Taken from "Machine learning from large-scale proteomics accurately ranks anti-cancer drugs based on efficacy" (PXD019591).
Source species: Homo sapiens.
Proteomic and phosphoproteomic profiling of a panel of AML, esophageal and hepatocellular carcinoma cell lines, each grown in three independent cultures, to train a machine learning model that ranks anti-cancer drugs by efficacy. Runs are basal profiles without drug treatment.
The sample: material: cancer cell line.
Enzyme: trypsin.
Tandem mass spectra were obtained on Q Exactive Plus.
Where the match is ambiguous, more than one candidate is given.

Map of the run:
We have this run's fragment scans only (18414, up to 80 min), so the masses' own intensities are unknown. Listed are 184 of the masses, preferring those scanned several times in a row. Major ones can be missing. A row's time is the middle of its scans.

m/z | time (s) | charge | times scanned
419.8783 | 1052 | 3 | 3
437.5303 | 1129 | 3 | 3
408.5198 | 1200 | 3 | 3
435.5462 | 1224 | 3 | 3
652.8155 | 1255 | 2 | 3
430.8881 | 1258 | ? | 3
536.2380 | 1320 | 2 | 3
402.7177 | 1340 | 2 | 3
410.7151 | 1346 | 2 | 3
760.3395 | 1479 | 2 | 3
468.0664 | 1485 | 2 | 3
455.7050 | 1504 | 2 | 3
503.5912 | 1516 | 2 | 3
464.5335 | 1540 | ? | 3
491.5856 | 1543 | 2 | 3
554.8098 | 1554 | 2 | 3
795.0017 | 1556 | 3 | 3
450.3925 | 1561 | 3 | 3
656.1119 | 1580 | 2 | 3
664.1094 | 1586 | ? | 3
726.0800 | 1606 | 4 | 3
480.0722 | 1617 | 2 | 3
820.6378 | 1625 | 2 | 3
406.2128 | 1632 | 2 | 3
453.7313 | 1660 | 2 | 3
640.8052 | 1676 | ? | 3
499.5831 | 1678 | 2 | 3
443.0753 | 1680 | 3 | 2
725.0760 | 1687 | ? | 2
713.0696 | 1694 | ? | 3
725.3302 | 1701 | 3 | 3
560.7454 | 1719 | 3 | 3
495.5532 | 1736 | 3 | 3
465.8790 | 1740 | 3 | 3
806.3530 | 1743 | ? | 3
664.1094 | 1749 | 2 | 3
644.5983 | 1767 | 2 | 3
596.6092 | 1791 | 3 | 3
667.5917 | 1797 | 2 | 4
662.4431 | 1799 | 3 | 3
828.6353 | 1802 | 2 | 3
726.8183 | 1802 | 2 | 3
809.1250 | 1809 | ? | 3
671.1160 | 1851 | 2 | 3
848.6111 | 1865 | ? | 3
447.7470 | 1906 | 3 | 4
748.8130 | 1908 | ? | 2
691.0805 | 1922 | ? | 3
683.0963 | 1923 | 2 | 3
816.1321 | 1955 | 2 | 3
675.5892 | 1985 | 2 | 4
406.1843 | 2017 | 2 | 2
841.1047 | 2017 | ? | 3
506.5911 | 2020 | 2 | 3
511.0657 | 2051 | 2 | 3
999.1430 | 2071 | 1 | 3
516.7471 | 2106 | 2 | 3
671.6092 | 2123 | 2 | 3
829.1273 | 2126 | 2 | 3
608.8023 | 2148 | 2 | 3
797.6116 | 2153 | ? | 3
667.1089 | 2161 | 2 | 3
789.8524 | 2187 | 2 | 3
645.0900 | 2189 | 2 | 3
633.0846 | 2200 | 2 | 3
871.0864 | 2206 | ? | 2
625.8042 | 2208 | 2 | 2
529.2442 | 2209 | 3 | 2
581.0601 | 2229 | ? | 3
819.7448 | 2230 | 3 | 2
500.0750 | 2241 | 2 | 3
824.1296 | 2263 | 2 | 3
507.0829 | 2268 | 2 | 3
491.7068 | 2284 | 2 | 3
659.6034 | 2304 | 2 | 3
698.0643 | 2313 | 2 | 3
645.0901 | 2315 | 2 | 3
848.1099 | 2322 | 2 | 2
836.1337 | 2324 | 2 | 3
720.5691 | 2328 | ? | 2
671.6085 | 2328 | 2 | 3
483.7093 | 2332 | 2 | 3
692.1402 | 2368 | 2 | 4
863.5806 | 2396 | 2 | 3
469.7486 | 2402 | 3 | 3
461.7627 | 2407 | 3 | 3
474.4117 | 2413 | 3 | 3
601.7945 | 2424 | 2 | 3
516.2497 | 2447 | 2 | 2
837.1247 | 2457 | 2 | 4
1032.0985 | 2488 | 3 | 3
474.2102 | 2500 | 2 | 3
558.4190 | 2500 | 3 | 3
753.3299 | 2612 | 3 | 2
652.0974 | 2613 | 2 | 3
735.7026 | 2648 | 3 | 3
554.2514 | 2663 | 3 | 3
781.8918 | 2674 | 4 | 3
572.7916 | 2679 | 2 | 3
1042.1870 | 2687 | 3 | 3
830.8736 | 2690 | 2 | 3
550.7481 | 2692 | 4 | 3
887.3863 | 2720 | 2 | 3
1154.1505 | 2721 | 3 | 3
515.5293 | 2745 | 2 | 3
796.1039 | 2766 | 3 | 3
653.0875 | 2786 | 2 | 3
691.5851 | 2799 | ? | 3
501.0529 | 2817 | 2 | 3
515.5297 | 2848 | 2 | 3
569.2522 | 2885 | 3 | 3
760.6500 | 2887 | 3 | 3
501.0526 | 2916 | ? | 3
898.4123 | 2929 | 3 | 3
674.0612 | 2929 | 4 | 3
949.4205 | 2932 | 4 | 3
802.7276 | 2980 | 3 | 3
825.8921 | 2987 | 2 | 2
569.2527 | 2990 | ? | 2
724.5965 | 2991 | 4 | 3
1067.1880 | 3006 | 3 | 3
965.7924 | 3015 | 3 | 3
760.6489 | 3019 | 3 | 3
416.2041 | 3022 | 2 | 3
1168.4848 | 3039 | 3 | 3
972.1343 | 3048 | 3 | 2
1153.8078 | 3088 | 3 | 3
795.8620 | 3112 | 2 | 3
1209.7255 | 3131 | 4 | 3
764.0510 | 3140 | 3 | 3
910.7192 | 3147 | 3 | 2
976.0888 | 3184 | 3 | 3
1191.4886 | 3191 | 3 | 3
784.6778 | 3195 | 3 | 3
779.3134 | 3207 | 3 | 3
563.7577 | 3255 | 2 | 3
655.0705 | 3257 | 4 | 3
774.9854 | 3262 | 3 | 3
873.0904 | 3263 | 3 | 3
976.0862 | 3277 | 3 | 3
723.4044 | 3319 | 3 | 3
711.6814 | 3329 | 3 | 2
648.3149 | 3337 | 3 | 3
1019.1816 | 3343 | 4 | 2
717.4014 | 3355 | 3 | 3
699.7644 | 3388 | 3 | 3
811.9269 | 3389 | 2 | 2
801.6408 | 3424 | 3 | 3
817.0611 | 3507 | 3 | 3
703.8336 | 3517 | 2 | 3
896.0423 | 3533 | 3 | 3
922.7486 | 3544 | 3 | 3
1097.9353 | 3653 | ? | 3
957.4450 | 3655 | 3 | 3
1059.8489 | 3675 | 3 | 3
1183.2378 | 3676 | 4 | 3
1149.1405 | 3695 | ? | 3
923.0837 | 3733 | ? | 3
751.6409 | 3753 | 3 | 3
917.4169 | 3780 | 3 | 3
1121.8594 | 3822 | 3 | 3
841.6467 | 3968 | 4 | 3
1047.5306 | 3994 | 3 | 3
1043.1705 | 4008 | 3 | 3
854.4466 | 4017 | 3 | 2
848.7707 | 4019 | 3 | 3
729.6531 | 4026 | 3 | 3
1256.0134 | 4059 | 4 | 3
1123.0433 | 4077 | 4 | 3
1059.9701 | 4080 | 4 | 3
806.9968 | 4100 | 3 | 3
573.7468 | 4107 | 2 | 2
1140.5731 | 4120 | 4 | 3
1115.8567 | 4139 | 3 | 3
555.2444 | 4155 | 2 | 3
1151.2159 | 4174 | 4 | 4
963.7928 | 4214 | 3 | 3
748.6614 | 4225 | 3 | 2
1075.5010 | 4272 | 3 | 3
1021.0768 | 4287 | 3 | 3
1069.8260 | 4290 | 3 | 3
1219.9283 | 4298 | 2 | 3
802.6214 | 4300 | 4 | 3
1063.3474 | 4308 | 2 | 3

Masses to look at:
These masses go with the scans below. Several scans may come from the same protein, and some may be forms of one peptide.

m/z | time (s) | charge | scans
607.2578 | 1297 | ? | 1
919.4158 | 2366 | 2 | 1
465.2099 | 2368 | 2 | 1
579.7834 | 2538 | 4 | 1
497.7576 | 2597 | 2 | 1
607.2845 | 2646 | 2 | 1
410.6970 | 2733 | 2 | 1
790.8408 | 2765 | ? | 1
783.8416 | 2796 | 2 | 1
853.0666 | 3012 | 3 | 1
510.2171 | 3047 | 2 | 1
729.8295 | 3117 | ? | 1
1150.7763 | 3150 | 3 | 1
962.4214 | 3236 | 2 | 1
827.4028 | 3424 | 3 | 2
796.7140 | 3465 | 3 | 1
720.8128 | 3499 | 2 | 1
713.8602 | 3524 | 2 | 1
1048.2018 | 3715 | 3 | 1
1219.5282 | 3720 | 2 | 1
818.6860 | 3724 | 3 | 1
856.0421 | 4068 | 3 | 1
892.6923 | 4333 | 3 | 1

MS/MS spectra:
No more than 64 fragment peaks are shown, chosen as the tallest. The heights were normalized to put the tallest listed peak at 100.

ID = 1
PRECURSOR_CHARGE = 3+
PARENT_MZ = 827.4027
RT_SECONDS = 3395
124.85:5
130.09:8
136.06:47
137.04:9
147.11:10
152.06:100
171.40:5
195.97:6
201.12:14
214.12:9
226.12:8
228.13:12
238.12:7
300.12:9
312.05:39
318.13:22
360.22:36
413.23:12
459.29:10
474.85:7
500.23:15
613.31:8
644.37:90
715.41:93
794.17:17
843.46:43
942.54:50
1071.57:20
Putative peptide: TTDLSIQS(ph)PSADLEVQAGQVNVK
Match confidence: 0.60
Other contenders: TTDLS(ph)IQSPSADLEVQAGQVNVK, 0.15; TTDLSIQSPS(ph)ADLEVQAGQVNVK, 0.15
From: Protein AHNAK2 (AHNAK2, Q8IVF2)
Explained peaks, taking the likeliest candidate: 130.09 y1-NH3, 147.11 y1, 201.12 int. LS, 214.12 int. VN, 228.13 int. VQ, 300.12 b3-H2O, 318.13 b3, 360.22 y3, 459.29 y4, 500.23 b5-H2O, 613.31 b6-H2O, 644.37 y6, 715.41 y7, 843.46 y8, 942.54 y9, 1071.57 y10

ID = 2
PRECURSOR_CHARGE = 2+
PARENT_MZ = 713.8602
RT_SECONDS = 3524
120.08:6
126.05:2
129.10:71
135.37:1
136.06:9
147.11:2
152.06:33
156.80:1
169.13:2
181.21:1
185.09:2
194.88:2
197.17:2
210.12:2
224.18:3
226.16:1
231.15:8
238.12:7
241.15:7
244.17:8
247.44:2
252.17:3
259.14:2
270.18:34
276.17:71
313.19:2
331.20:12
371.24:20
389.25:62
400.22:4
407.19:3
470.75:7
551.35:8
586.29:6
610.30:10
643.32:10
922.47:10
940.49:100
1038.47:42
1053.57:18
Putative peptide: FKIPSLGWS(ph)PSK
Match confidence: 0.99
From: Protein AHNAK2 (AHNAK2, Q8IVF2)
Explained peaks: 120.08 imm(F), 129.10 y1-H2O, 147.11 y1, 185.09 int. PS, 259.14 b2-NH3, 276.17 b2, 313.19 y3-H2O, 331.20 y3, 371.24 b3-H2O, 389.25 b3, 400.22 y4-H3PO4, 470.75 y9-H3PO4^2+, 586.29 y5-H3PO4, 643.32 y6-H3PO4, 940.49 y9-H3PO4, 1038.47 y9, 1053.57 y10-H3PO4

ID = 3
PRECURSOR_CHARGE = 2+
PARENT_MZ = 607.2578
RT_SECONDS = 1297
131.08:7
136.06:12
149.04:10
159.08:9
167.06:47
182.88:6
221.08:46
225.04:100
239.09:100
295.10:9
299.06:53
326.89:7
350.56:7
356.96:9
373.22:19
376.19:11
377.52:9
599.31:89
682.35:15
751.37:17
Putative peptide: ASSTST(ph)PEPTR
Match confidence: 0.80
Other contenders: none of these, 0.20
From: Protein enabled homolog (ENAH, Q8N8S7), if the peptide is right
Explained peaks: 131.08 a2, 159.08 b2, 373.22 y3, 599.31 y5, 682.35 y6-H3PO4

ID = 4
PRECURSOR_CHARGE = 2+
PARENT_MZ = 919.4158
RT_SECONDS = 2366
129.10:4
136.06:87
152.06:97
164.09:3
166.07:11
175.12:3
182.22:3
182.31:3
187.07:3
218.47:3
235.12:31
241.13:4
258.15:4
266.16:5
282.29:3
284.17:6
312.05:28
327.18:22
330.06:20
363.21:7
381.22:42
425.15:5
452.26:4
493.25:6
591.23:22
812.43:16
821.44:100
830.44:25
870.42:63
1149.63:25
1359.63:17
Putative peptide: TRS(ph)PS(ph)PTLGESLAPHK
Match confidence: 0.90
From: Pleckstrin homology-like domain family B member 1 (PHLDB1, Q86UU1)
Explained peaks: 129.10 y1-H2O, 241.13 b2-NH3, 258.15 b2, 266.16 y2-H2O, 284.17 y2, 327.18 b3-H3PO4, 363.21 y3-H2O, 381.22 y3, 425.15 b3, 452.26 y4, 591.23 b5-H3PO4, 870.42 p-H3PO4^2+, 1149.63 y11, 1359.63 b13-H3PO4

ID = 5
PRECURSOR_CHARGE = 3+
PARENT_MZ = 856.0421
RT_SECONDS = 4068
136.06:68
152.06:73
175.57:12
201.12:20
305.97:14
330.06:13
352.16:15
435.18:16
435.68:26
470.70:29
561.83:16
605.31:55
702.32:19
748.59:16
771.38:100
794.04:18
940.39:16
Putative peptide: SLVQDS(ph)LSTNSSDLVAPS(ph)PDAFR
Match confidence: 0.15
Other contenders: SLVQDSLS(ph)TNSSDLVAPS(ph)PDAFR, 0.15; SLVQDSLSTNSS(ph)DLVAPS(ph)PDAFR, 0.10; SLVQDSLSTNS(ph)SDLVAPS(ph)PDAFR, 0.10; none of these, 0.50
From: TP53-binding protein 1 (TP53BP1, Q12888), if the peptide is right
Explained peaks, taking the likeliest candidate: 201.12 b2, 435.18 y7^2+, 470.70 y8^2+, 605.31 y5, 771.38 y7-H3PO4, 940.39 y8

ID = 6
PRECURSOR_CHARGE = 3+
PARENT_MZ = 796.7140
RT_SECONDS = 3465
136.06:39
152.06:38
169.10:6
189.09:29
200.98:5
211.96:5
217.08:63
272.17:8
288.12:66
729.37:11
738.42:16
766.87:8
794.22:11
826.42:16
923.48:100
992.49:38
Putative peptide: SEAAPASLEGGSLKS(ph)PPPFFYR
Match confidence: 0.90
From: Protein phosphatase Slingshot homolog 1 (SSH1, Q8WYL5)
Explained peaks: 169.10 int. AP, 189.09 a2, 217.08 b2, 288.12 b3, 729.37 y5, 766.87 y13^2+, 826.42 y6, 923.48 y7, 992.49 y8-H3PO4

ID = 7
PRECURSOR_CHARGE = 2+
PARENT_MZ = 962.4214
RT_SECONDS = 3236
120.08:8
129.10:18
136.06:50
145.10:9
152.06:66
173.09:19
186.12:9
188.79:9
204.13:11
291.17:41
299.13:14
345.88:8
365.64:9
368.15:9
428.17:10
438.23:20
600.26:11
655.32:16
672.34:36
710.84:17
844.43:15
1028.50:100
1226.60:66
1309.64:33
Putative peptide: TAESQT(ph)PTPSATSFFSGK
Match confidence: 0.95
From: Double-stranded RNA-specific adenosine deaminase (ADAR, P55265)
Explained peaks: 120.08 imm(F), 129.10 y1-H2O, 145.10 a2, 173.09 b2, 186.12 y2-H2O, 204.13 y2, 291.17 y3, 438.23 y4, 600.26 b6-H3PO4, 655.32 y13-H3PO4^2+, 672.34 y6, 844.43 y8, 1028.50 y10, 1226.60 y12, 1309.64 y13-H3PO4

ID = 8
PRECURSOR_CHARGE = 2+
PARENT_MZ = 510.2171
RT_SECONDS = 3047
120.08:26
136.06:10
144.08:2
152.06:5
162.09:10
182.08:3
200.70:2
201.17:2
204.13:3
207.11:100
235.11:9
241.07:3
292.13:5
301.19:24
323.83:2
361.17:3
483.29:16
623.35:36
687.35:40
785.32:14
Putative peptide: SFGM(ox)LS(ph)PGK
Match confidence: 0.99
From: Protein AHNAK2 (AHNAK2, Q8IVF2)
Explained peaks: 120.08 imm(F), 204.13 y2, 207.11 a2, 235.11 b2, 292.13 b3, 301.19 y3, 483.29 y5-H3PO4, 687.35 y7-H3PO4, 785.32 y7

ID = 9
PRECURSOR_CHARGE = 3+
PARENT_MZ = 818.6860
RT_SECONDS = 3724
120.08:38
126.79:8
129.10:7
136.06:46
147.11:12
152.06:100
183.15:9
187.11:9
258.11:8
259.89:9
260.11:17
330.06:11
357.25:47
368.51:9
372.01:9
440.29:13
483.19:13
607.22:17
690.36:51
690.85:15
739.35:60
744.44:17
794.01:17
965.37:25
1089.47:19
Putative peptide: MQEAM(ox)TQEVSDVFSDTTT(ph)PIK
Match confidence: 0.80
Other contenders: MQEAM(ox)TQEVSDVFS(ph)DTTTPIK, 0.05; none of these, 0.15
From: Vinculin (VCL, P18206)
Explained peaks, taking the likeliest candidate: 120.08 imm(F), 129.10 y1-H2O, 147.11 y1, 260.11 b2, 357.25 y3, 440.29 y4-H3PO4, 607.22 b5, 965.37 b8, 1089.47 y9

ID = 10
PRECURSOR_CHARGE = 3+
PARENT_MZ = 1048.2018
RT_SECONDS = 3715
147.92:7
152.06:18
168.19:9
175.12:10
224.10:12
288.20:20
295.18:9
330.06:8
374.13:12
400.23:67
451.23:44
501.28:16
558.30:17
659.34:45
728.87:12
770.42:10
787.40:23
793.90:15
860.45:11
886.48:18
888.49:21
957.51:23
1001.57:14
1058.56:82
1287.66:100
Putative peptide: S(ph)PGVQPQLVLGGAAQTASLGTATAVQTGTPQR
Match confidence: 0.90
From: Transcription initiation factor TFIID subunit 4 (TAF4, O00268)
Explained peaks: 175.12 y1, 224.10 b3-H3PO4, 400.23 y3, 451.23 b5-H3PO4, 501.28 y4, 558.30 y5, 659.34 y6, 787.40 y7, 886.48 y8, 888.49 b9-H3PO4, 957.51 y9, 1001.57 b10-H3PO4, 1058.56 y10, 1287.66 y13

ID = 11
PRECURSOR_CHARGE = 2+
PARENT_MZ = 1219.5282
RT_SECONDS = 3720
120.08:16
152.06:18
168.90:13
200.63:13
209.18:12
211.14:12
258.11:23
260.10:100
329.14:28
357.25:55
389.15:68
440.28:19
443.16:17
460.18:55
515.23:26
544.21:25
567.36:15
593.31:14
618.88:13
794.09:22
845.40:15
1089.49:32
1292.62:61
Putative peptide: MQEAMTQEVSDVFSDTTT(ph)PIK
Match confidence: 0.80
Other contenders: none of these, 0.20
From: Vinculin (VCL, P18206), if the peptide is right
Explained peaks: 120.08 imm(F), 211.14 int. PI, 258.11 int. QE, 260.10 b2, 329.14 int. QEA, 357.25 y3, 389.15 b3, 440.28 y4-H3PO4, 443.16 b4-NH3, 460.18 b4, 1089.49 y9, 1292.62 y12-H3PO4

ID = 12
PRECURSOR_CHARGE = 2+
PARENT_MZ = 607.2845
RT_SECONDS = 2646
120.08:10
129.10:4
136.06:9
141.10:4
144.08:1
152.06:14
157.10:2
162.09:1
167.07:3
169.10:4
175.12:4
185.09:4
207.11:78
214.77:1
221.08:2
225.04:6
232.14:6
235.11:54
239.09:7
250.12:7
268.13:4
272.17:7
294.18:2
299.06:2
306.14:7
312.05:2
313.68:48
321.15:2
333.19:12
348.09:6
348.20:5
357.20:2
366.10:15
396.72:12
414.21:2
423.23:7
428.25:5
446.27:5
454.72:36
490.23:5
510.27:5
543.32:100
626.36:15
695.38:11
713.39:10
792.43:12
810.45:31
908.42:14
Putative peptide: SFAPST(ph)PLTGR
Match confidence: 0.90
Other contenders: SFAPS(ph)TPLTGR, 0.05
From: Retinoblastoma-like protein 1 (RBL1, P28749)
Explained peaks, taking the likeliest candidate: 120.08 imm(F), 141.10 int. AP-CO, 157.10 int. PS-CO, 169.10 int. AP, 175.12 y1, 185.09 int. PS, 207.11 a2, 232.14 y2, 235.11 b2, 272.17 y5^2+, 306.14 b3, 313.68 y6-H3PO4^2+, 333.19 y3, 348.09 int. PST(ph)-H2O, 357.20 y7-H3PO4^2+, 366.10 int. PST(ph), 446.27 y4, 454.72 y8^2+, 490.23 b5, 543.32 y5, 626.36 y6-H3PO4, 713.39 y7-H3PO4, 810.45 y8-H3PO4, 908.42 y8

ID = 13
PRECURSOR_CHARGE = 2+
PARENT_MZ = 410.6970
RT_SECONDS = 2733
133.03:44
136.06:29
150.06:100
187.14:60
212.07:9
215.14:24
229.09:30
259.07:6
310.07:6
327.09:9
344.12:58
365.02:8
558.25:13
Putative peptide: no peptide assigned

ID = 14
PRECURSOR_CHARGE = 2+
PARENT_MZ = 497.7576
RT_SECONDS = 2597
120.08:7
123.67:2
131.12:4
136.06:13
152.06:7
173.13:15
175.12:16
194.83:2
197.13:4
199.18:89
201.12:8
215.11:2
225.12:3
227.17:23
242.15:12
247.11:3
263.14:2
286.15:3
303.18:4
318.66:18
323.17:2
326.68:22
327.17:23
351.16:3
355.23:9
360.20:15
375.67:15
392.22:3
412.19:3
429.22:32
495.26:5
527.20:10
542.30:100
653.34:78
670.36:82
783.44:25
Putative peptide: LLQLS(ph)GQR
Match confidence: 0.99
From: TP53-binding protein 1 (TP53BP1, Q12888)
Explained peaks: 175.12 y1, 199.18 a2, 215.11 y4-H3PO4^2+, 227.17 b2, 242.15 int. LQ, 286.15 y2-NH3, 303.18 y2, 355.23 b3, 360.20 y3, 375.67 y6-H2O^2+, 392.22 y7-H3PO4^2+, 429.22 y4-H3PO4, 527.20 y4, 542.30 y5-H3PO4, 670.36 y6-H3PO4, 783.44 y7-H3PO4

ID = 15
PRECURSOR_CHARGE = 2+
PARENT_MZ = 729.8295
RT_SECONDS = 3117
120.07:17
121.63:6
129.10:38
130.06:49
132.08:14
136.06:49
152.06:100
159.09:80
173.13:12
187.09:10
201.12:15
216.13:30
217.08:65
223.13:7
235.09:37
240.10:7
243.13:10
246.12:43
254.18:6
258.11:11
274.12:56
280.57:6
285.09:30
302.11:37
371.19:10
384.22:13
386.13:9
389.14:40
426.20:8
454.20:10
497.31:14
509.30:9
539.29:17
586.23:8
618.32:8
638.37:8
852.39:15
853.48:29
Putative peptide: SKS(ph)VIEQVSWDT
Match confidence: 0.85
Other contenders: S(ph)KSVIEQVSWDT, 0.10
From: Myosin phosphatase Rho-interacting protein (MPRIP, Q6WCQ1)
Explained peaks, taking the likeliest candidate: 159.09 imm(W), 216.13 b2, 217.08 y2-H2O, 235.09 y2, 371.19 int. IEQ, 384.22 b4-H3PO4, 389.14 int. SWD, 497.31 b5-H3PO4, 852.39 b7, 853.48 b8-H3PO4

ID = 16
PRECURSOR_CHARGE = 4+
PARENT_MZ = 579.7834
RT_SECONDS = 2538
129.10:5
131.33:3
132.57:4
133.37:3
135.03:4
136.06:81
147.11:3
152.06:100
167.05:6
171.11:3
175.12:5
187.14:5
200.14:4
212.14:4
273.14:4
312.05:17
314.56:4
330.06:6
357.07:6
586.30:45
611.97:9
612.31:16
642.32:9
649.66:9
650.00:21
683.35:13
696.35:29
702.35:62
Putative peptide: IGTLQDRPPS(ph)PFREPPGSER
Match confidence: 0.70
Other contenders: IGT(ph)LQDRPPSPFREPPGSER, 0.20
From: Pleckstrin homology-like domain family B member 1 (PHLDB1, Q86UU1)
Explained peaks, taking the likeliest candidate: 171.11 b2, 175.12 y1, 273.14 y5^2+, 586.30 y10^2+, 642.32 y6

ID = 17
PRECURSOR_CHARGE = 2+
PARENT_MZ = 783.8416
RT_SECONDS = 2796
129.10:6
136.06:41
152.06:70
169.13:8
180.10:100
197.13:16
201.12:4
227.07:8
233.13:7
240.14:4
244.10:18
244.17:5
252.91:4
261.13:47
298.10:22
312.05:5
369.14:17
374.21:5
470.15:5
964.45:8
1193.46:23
Putative peptide: LM(ox)LSTSEYSQS(ph)PK
Match confidence: 0.40
Other contenders: LM(ox)LSTSEYS(ph)QSPK, 0.15; LM(ox)LSTSEY(ph)SQSPK, 0.10; LM(ox)LSTS(ph)EYSQSPK, 0.10; none of these, 0.25
From: TP53-binding protein 1 (TP53BP1, Q12888), if the peptide is right
Explained peaks, taking the likeliest candidate: 129.10 y1-H2O, 197.13 b2-CH4SO, 233.13 a2, 244.17 y2, 261.13 b2, 374.21 b3, 1193.46 y10

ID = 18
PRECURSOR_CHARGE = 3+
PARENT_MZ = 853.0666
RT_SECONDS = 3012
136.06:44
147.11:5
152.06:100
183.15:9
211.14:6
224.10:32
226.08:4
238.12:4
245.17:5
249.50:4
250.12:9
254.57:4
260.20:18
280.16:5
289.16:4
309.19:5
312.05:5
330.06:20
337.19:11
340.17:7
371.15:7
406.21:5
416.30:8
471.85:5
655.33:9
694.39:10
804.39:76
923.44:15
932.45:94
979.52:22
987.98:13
Putative peptide: STPLSQPS(ph)AN(deam)GVQTEGLDYDRLK
Match confidence: 0.65
Other contenders: none of these, 0.35
From: Protein enabled homolog (ENAH, Q8N8S7), if the peptide is right
Explained peaks: 147.11 y1, 260.20 y2, 416.30 y3, 694.39 y5, 923.44 y17-H3PO4^2+, 979.52 y8

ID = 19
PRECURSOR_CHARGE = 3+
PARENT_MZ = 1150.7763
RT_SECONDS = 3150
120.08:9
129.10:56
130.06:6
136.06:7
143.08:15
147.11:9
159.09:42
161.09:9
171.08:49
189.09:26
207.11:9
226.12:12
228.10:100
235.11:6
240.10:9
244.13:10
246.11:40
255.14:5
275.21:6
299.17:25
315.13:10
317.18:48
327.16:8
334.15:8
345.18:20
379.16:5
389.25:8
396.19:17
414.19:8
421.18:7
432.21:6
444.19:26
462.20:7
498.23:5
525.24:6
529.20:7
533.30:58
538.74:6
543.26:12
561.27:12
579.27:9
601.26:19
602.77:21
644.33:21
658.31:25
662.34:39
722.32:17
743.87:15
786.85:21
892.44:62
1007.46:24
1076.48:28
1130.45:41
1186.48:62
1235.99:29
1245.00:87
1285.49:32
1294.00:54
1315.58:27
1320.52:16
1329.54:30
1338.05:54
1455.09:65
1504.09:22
Putative peptide: STGVSFWTQDS(ph)DENEQEQQS(ph)DTEEGSNKK
Match confidence: 0.45
Other contenders: STGVSFWT(ph)QDSDENEQEQQS(ph)DTEEGSNKK, 0.40
From: Protein phosphatase 1 regulatory subunit 12A (PPP1R12A, O14974)
Explained peaks, taking the likeliest candidate: 120.08 imm(F), 129.10 y1-H2O, 147.11 y1, 159.09 imm(W), 161.09 a2, 171.08 b2-H2O, 189.09 b2, 207.11 int. SF-CO, 228.10 b3-H2O, 235.11 int. SF, 244.13 int. GVS, 246.11 b3, 275.21 y2, 317.18 a4, 327.16 b4-H2O, 334.15 int. FW, 345.18 b4, 389.25 y3, 414.19 b5-H2O, 421.18 int. SFW, 432.21 b5, 533.30 y5, 538.74 y10-H3PO4^2+, 561.27 b6-H2O, 602.77 y11-H3PO4^2+, 644.33 y6-H2O, 662.34 y6, 892.44 y8, 1007.46 y9, 1076.48 y10-H3PO4, 1285.49 y11-NH3

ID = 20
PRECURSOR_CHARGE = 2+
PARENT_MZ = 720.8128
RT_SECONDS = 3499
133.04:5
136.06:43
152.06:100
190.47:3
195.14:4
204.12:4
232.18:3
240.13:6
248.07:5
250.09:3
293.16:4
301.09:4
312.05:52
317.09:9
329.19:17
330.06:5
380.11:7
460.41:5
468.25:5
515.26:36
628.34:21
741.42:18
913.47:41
Putative peptide: C(cam)SS(ph)LGDLLGEGPR
Match confidence: 0.90
Other contenders: C(cam)S(ph)SLGDLLGEGPR, 0.10
From: Pleckstrin homology domain-containing family O member 2 (PLEKHO2, Q8TD55)
Explained peaks, taking the likeliest candidate: 133.04 a1, 248.07 b2, 317.09 b3-H3PO4, 329.19 y3, 515.26 y5, 628.34 y6, 741.42 y7, 913.47 y9

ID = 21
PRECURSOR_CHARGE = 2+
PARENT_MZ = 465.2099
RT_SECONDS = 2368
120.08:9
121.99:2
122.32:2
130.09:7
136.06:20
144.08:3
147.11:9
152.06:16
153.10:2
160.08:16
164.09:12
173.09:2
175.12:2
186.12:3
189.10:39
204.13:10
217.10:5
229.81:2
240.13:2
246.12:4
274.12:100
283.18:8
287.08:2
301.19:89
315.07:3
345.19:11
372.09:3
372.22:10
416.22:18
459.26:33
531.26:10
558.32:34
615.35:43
Putative peptide: S(ph)FGVSAPGK
Match confidence: 0.99
From: Protein AHNAK2 (AHNAK2, Q8IVF2)
Explained peaks: 120.08 imm(F), 130.09 y1-NH3, 147.11 y1, 186.12 y2-H2O, 204.13 y2, 274.12 b3-H3PO4, 283.18 y3-H2O, 287.08 a2, 301.19 y3, 315.07 b2, 372.09 b3, 372.22 y4, 416.22 p-H3PO4^2+, 459.26 y5, 531.26 b6-H3PO4, 558.32 y6, 615.35 y7

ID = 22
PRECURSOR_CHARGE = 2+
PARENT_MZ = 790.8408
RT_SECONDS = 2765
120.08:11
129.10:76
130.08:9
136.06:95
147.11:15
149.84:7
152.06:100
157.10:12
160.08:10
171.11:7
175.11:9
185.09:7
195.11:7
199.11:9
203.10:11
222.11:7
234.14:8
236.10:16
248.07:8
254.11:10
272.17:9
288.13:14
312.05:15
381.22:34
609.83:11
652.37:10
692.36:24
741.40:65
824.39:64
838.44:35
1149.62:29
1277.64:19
Putative peptide: S(ph)PS(ph)PTLGESLAPHK
Match confidence: 0.80
Other contenders: S(ph)PSPT(ph)LGESLAPHK, 0.05
From: Pleckstrin homology-like domain family B member 1 (PHLDB1, Q86UU1)
Explained peaks, taking the likeliest candidate: 129.10 y1-H2O, 147.11 y1, 381.22 y3, 609.83 y12-H3PO4^2+, 652.37 y6, 838.44 y8, 1149.62 y11

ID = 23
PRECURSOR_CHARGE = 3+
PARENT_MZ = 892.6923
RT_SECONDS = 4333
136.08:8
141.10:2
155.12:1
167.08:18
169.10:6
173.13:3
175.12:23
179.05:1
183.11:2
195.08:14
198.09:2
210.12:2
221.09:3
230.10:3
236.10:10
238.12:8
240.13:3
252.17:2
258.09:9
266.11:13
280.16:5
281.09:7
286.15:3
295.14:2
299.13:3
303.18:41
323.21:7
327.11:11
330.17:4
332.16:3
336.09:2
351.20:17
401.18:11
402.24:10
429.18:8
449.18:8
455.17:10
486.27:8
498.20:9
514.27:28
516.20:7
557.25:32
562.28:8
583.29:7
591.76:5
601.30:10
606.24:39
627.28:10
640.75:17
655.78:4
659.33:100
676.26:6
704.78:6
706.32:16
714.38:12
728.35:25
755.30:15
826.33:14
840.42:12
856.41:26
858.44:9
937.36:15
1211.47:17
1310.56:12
Putative peptide: LS(ph)PAYSLGSLTGAS(ph)PC(cam)QS(ph)PC(cam)VQR
Match confidence: 0.98
From: Pleckstrin homology-like domain family B member 1 (PHLDB1, Q86UU1)
Explained peaks: 136.08 imm(Y), 141.10 int. PA-CO, 169.10 int. PA, 175.12 y1, 183.11 b2-H3PO4, 230.10 int. PC(cam)-CO, 258.09 int. PC(cam), 280.16 b3-H3PO4, 281.09 b2, 286.15 y2-NH3, 303.18 y2, 330.17 y5^2+, 332.16 int. PAY, 336.09 int. S(ph)PA, 351.20 b4-H3PO4, 402.24 y3, 449.18 b4, 514.27 b5-H3PO4, 557.25 y9-H3PO4^2+, 562.28 y4, 601.30 b6-H3PO4, 606.24 y9^2+, 640.75 y10-H3PO4^2+, 659.33 y5, 676.26 y11-H3PO4^2+, 704.78 y12-H3PO4^2+, 714.38 b7-H3PO4, 728.35 y6-H3PO4, 755.30 y13-H3PO4^2+, 826.33 y6, 856.41 y7-H3PO4, 858.44 b9-H3PO4, 937.36 y7-NH3, 1211.47 y9

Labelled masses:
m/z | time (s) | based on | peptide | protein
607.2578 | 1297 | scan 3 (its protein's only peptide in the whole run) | ASSTST(ph)PEPTR (uncertain) | ENAH, if the peptide is right (rests on one peptide)
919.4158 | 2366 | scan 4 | TRS(ph)PS(ph)PTLGESLAPHK | PHLDB1
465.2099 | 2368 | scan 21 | S(ph)FGVSAPGK | AHNAK2
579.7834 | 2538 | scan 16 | IGTLQDRPPS(ph)PFREPPGSER (site uncertain) | PHLDB1
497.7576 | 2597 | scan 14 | LLQLS(ph)GQR | TP53BP1
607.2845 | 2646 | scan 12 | SFAPST(ph)PLTGR (site uncertain) | RBL1
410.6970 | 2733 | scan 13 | unassigned | -
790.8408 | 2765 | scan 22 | S(ph)PS(ph)PTLGESLAPHK (site uncertain) | PHLDB1
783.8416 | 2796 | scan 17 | LM(ox)LSTSEYSQS(ph)PK (only a guess) | TP53BP1, if the peptide is right
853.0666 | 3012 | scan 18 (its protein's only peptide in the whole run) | STPLSQPS(ph)AN(deam)GVQTEGLDYDRLK (uncertain) | ENAH, if the peptide is right (rests on one peptide)
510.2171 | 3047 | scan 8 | SFGM(ox)LS(ph)PGK | AHNAK2
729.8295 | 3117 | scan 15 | SKS(ph)VIEQVSWDT (site uncertain) | MPRIP
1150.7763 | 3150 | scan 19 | STGVSFWTQDS(ph)DENEQEQQS(ph)DTEEGSNKK (site uncertain) | PPP1R12A
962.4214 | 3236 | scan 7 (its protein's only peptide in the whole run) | TAESQT(ph)PTPSATSFFSGK | ADAR (rests on one peptide)
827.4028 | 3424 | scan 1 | TTDLSIQS(ph)PSADLEVQAGQVNVK (site uncertain) | AHNAK2
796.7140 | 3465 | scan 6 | SEAAPASLEGGSLKS(ph)PPPFFYR | SSH1
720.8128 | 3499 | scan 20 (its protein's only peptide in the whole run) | C(cam)SS(ph)LGDLLGEGPR (site uncertain) | PLEKHO2 (rests on one peptide)
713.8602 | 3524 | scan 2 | FKIPSLGWS(ph)PSK | AHNAK2
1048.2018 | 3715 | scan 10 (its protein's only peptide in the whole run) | S(ph)PGVQPQLVLGGAAQTASLGTATAVQTGTPQR | TAF4 (rests on one peptide)
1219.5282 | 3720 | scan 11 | MQEAMTQEVSDVFSDTTT(ph)PIK (uncertain) | VCL, if the peptide is right
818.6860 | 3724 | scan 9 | MQEAM(ox)TQEVSDVFSDTTT(ph)PIK (site uncertain) | VCL
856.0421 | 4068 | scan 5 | SLVQDS(ph)LSTNSSDLVAPS(ph)PDAFR (only a guess) | TP53BP1, if the peptide is right
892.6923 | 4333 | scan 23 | LS(ph)PAYSLGSLTGAS(ph)PC(cam)QS(ph)PC(cam)VQR | PHLDB1

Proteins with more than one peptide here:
- Scans 1, 2, 8 and 21: 4 peptides of Protein AHNAK2 (AHNAK2, Q8IVF2). These scans cover residues 585-596, 842-850, 1703-1725 and 4472-4480 of its 5795 residues.
- Scans 4, 16, 22 and 23: 4 peptides of Pleckstrin homology-like domain family B member 1 (PHLDB1, Q86UU1). These scans cover residues 395-414, 516-531 and 538-560 of its 1377 residues.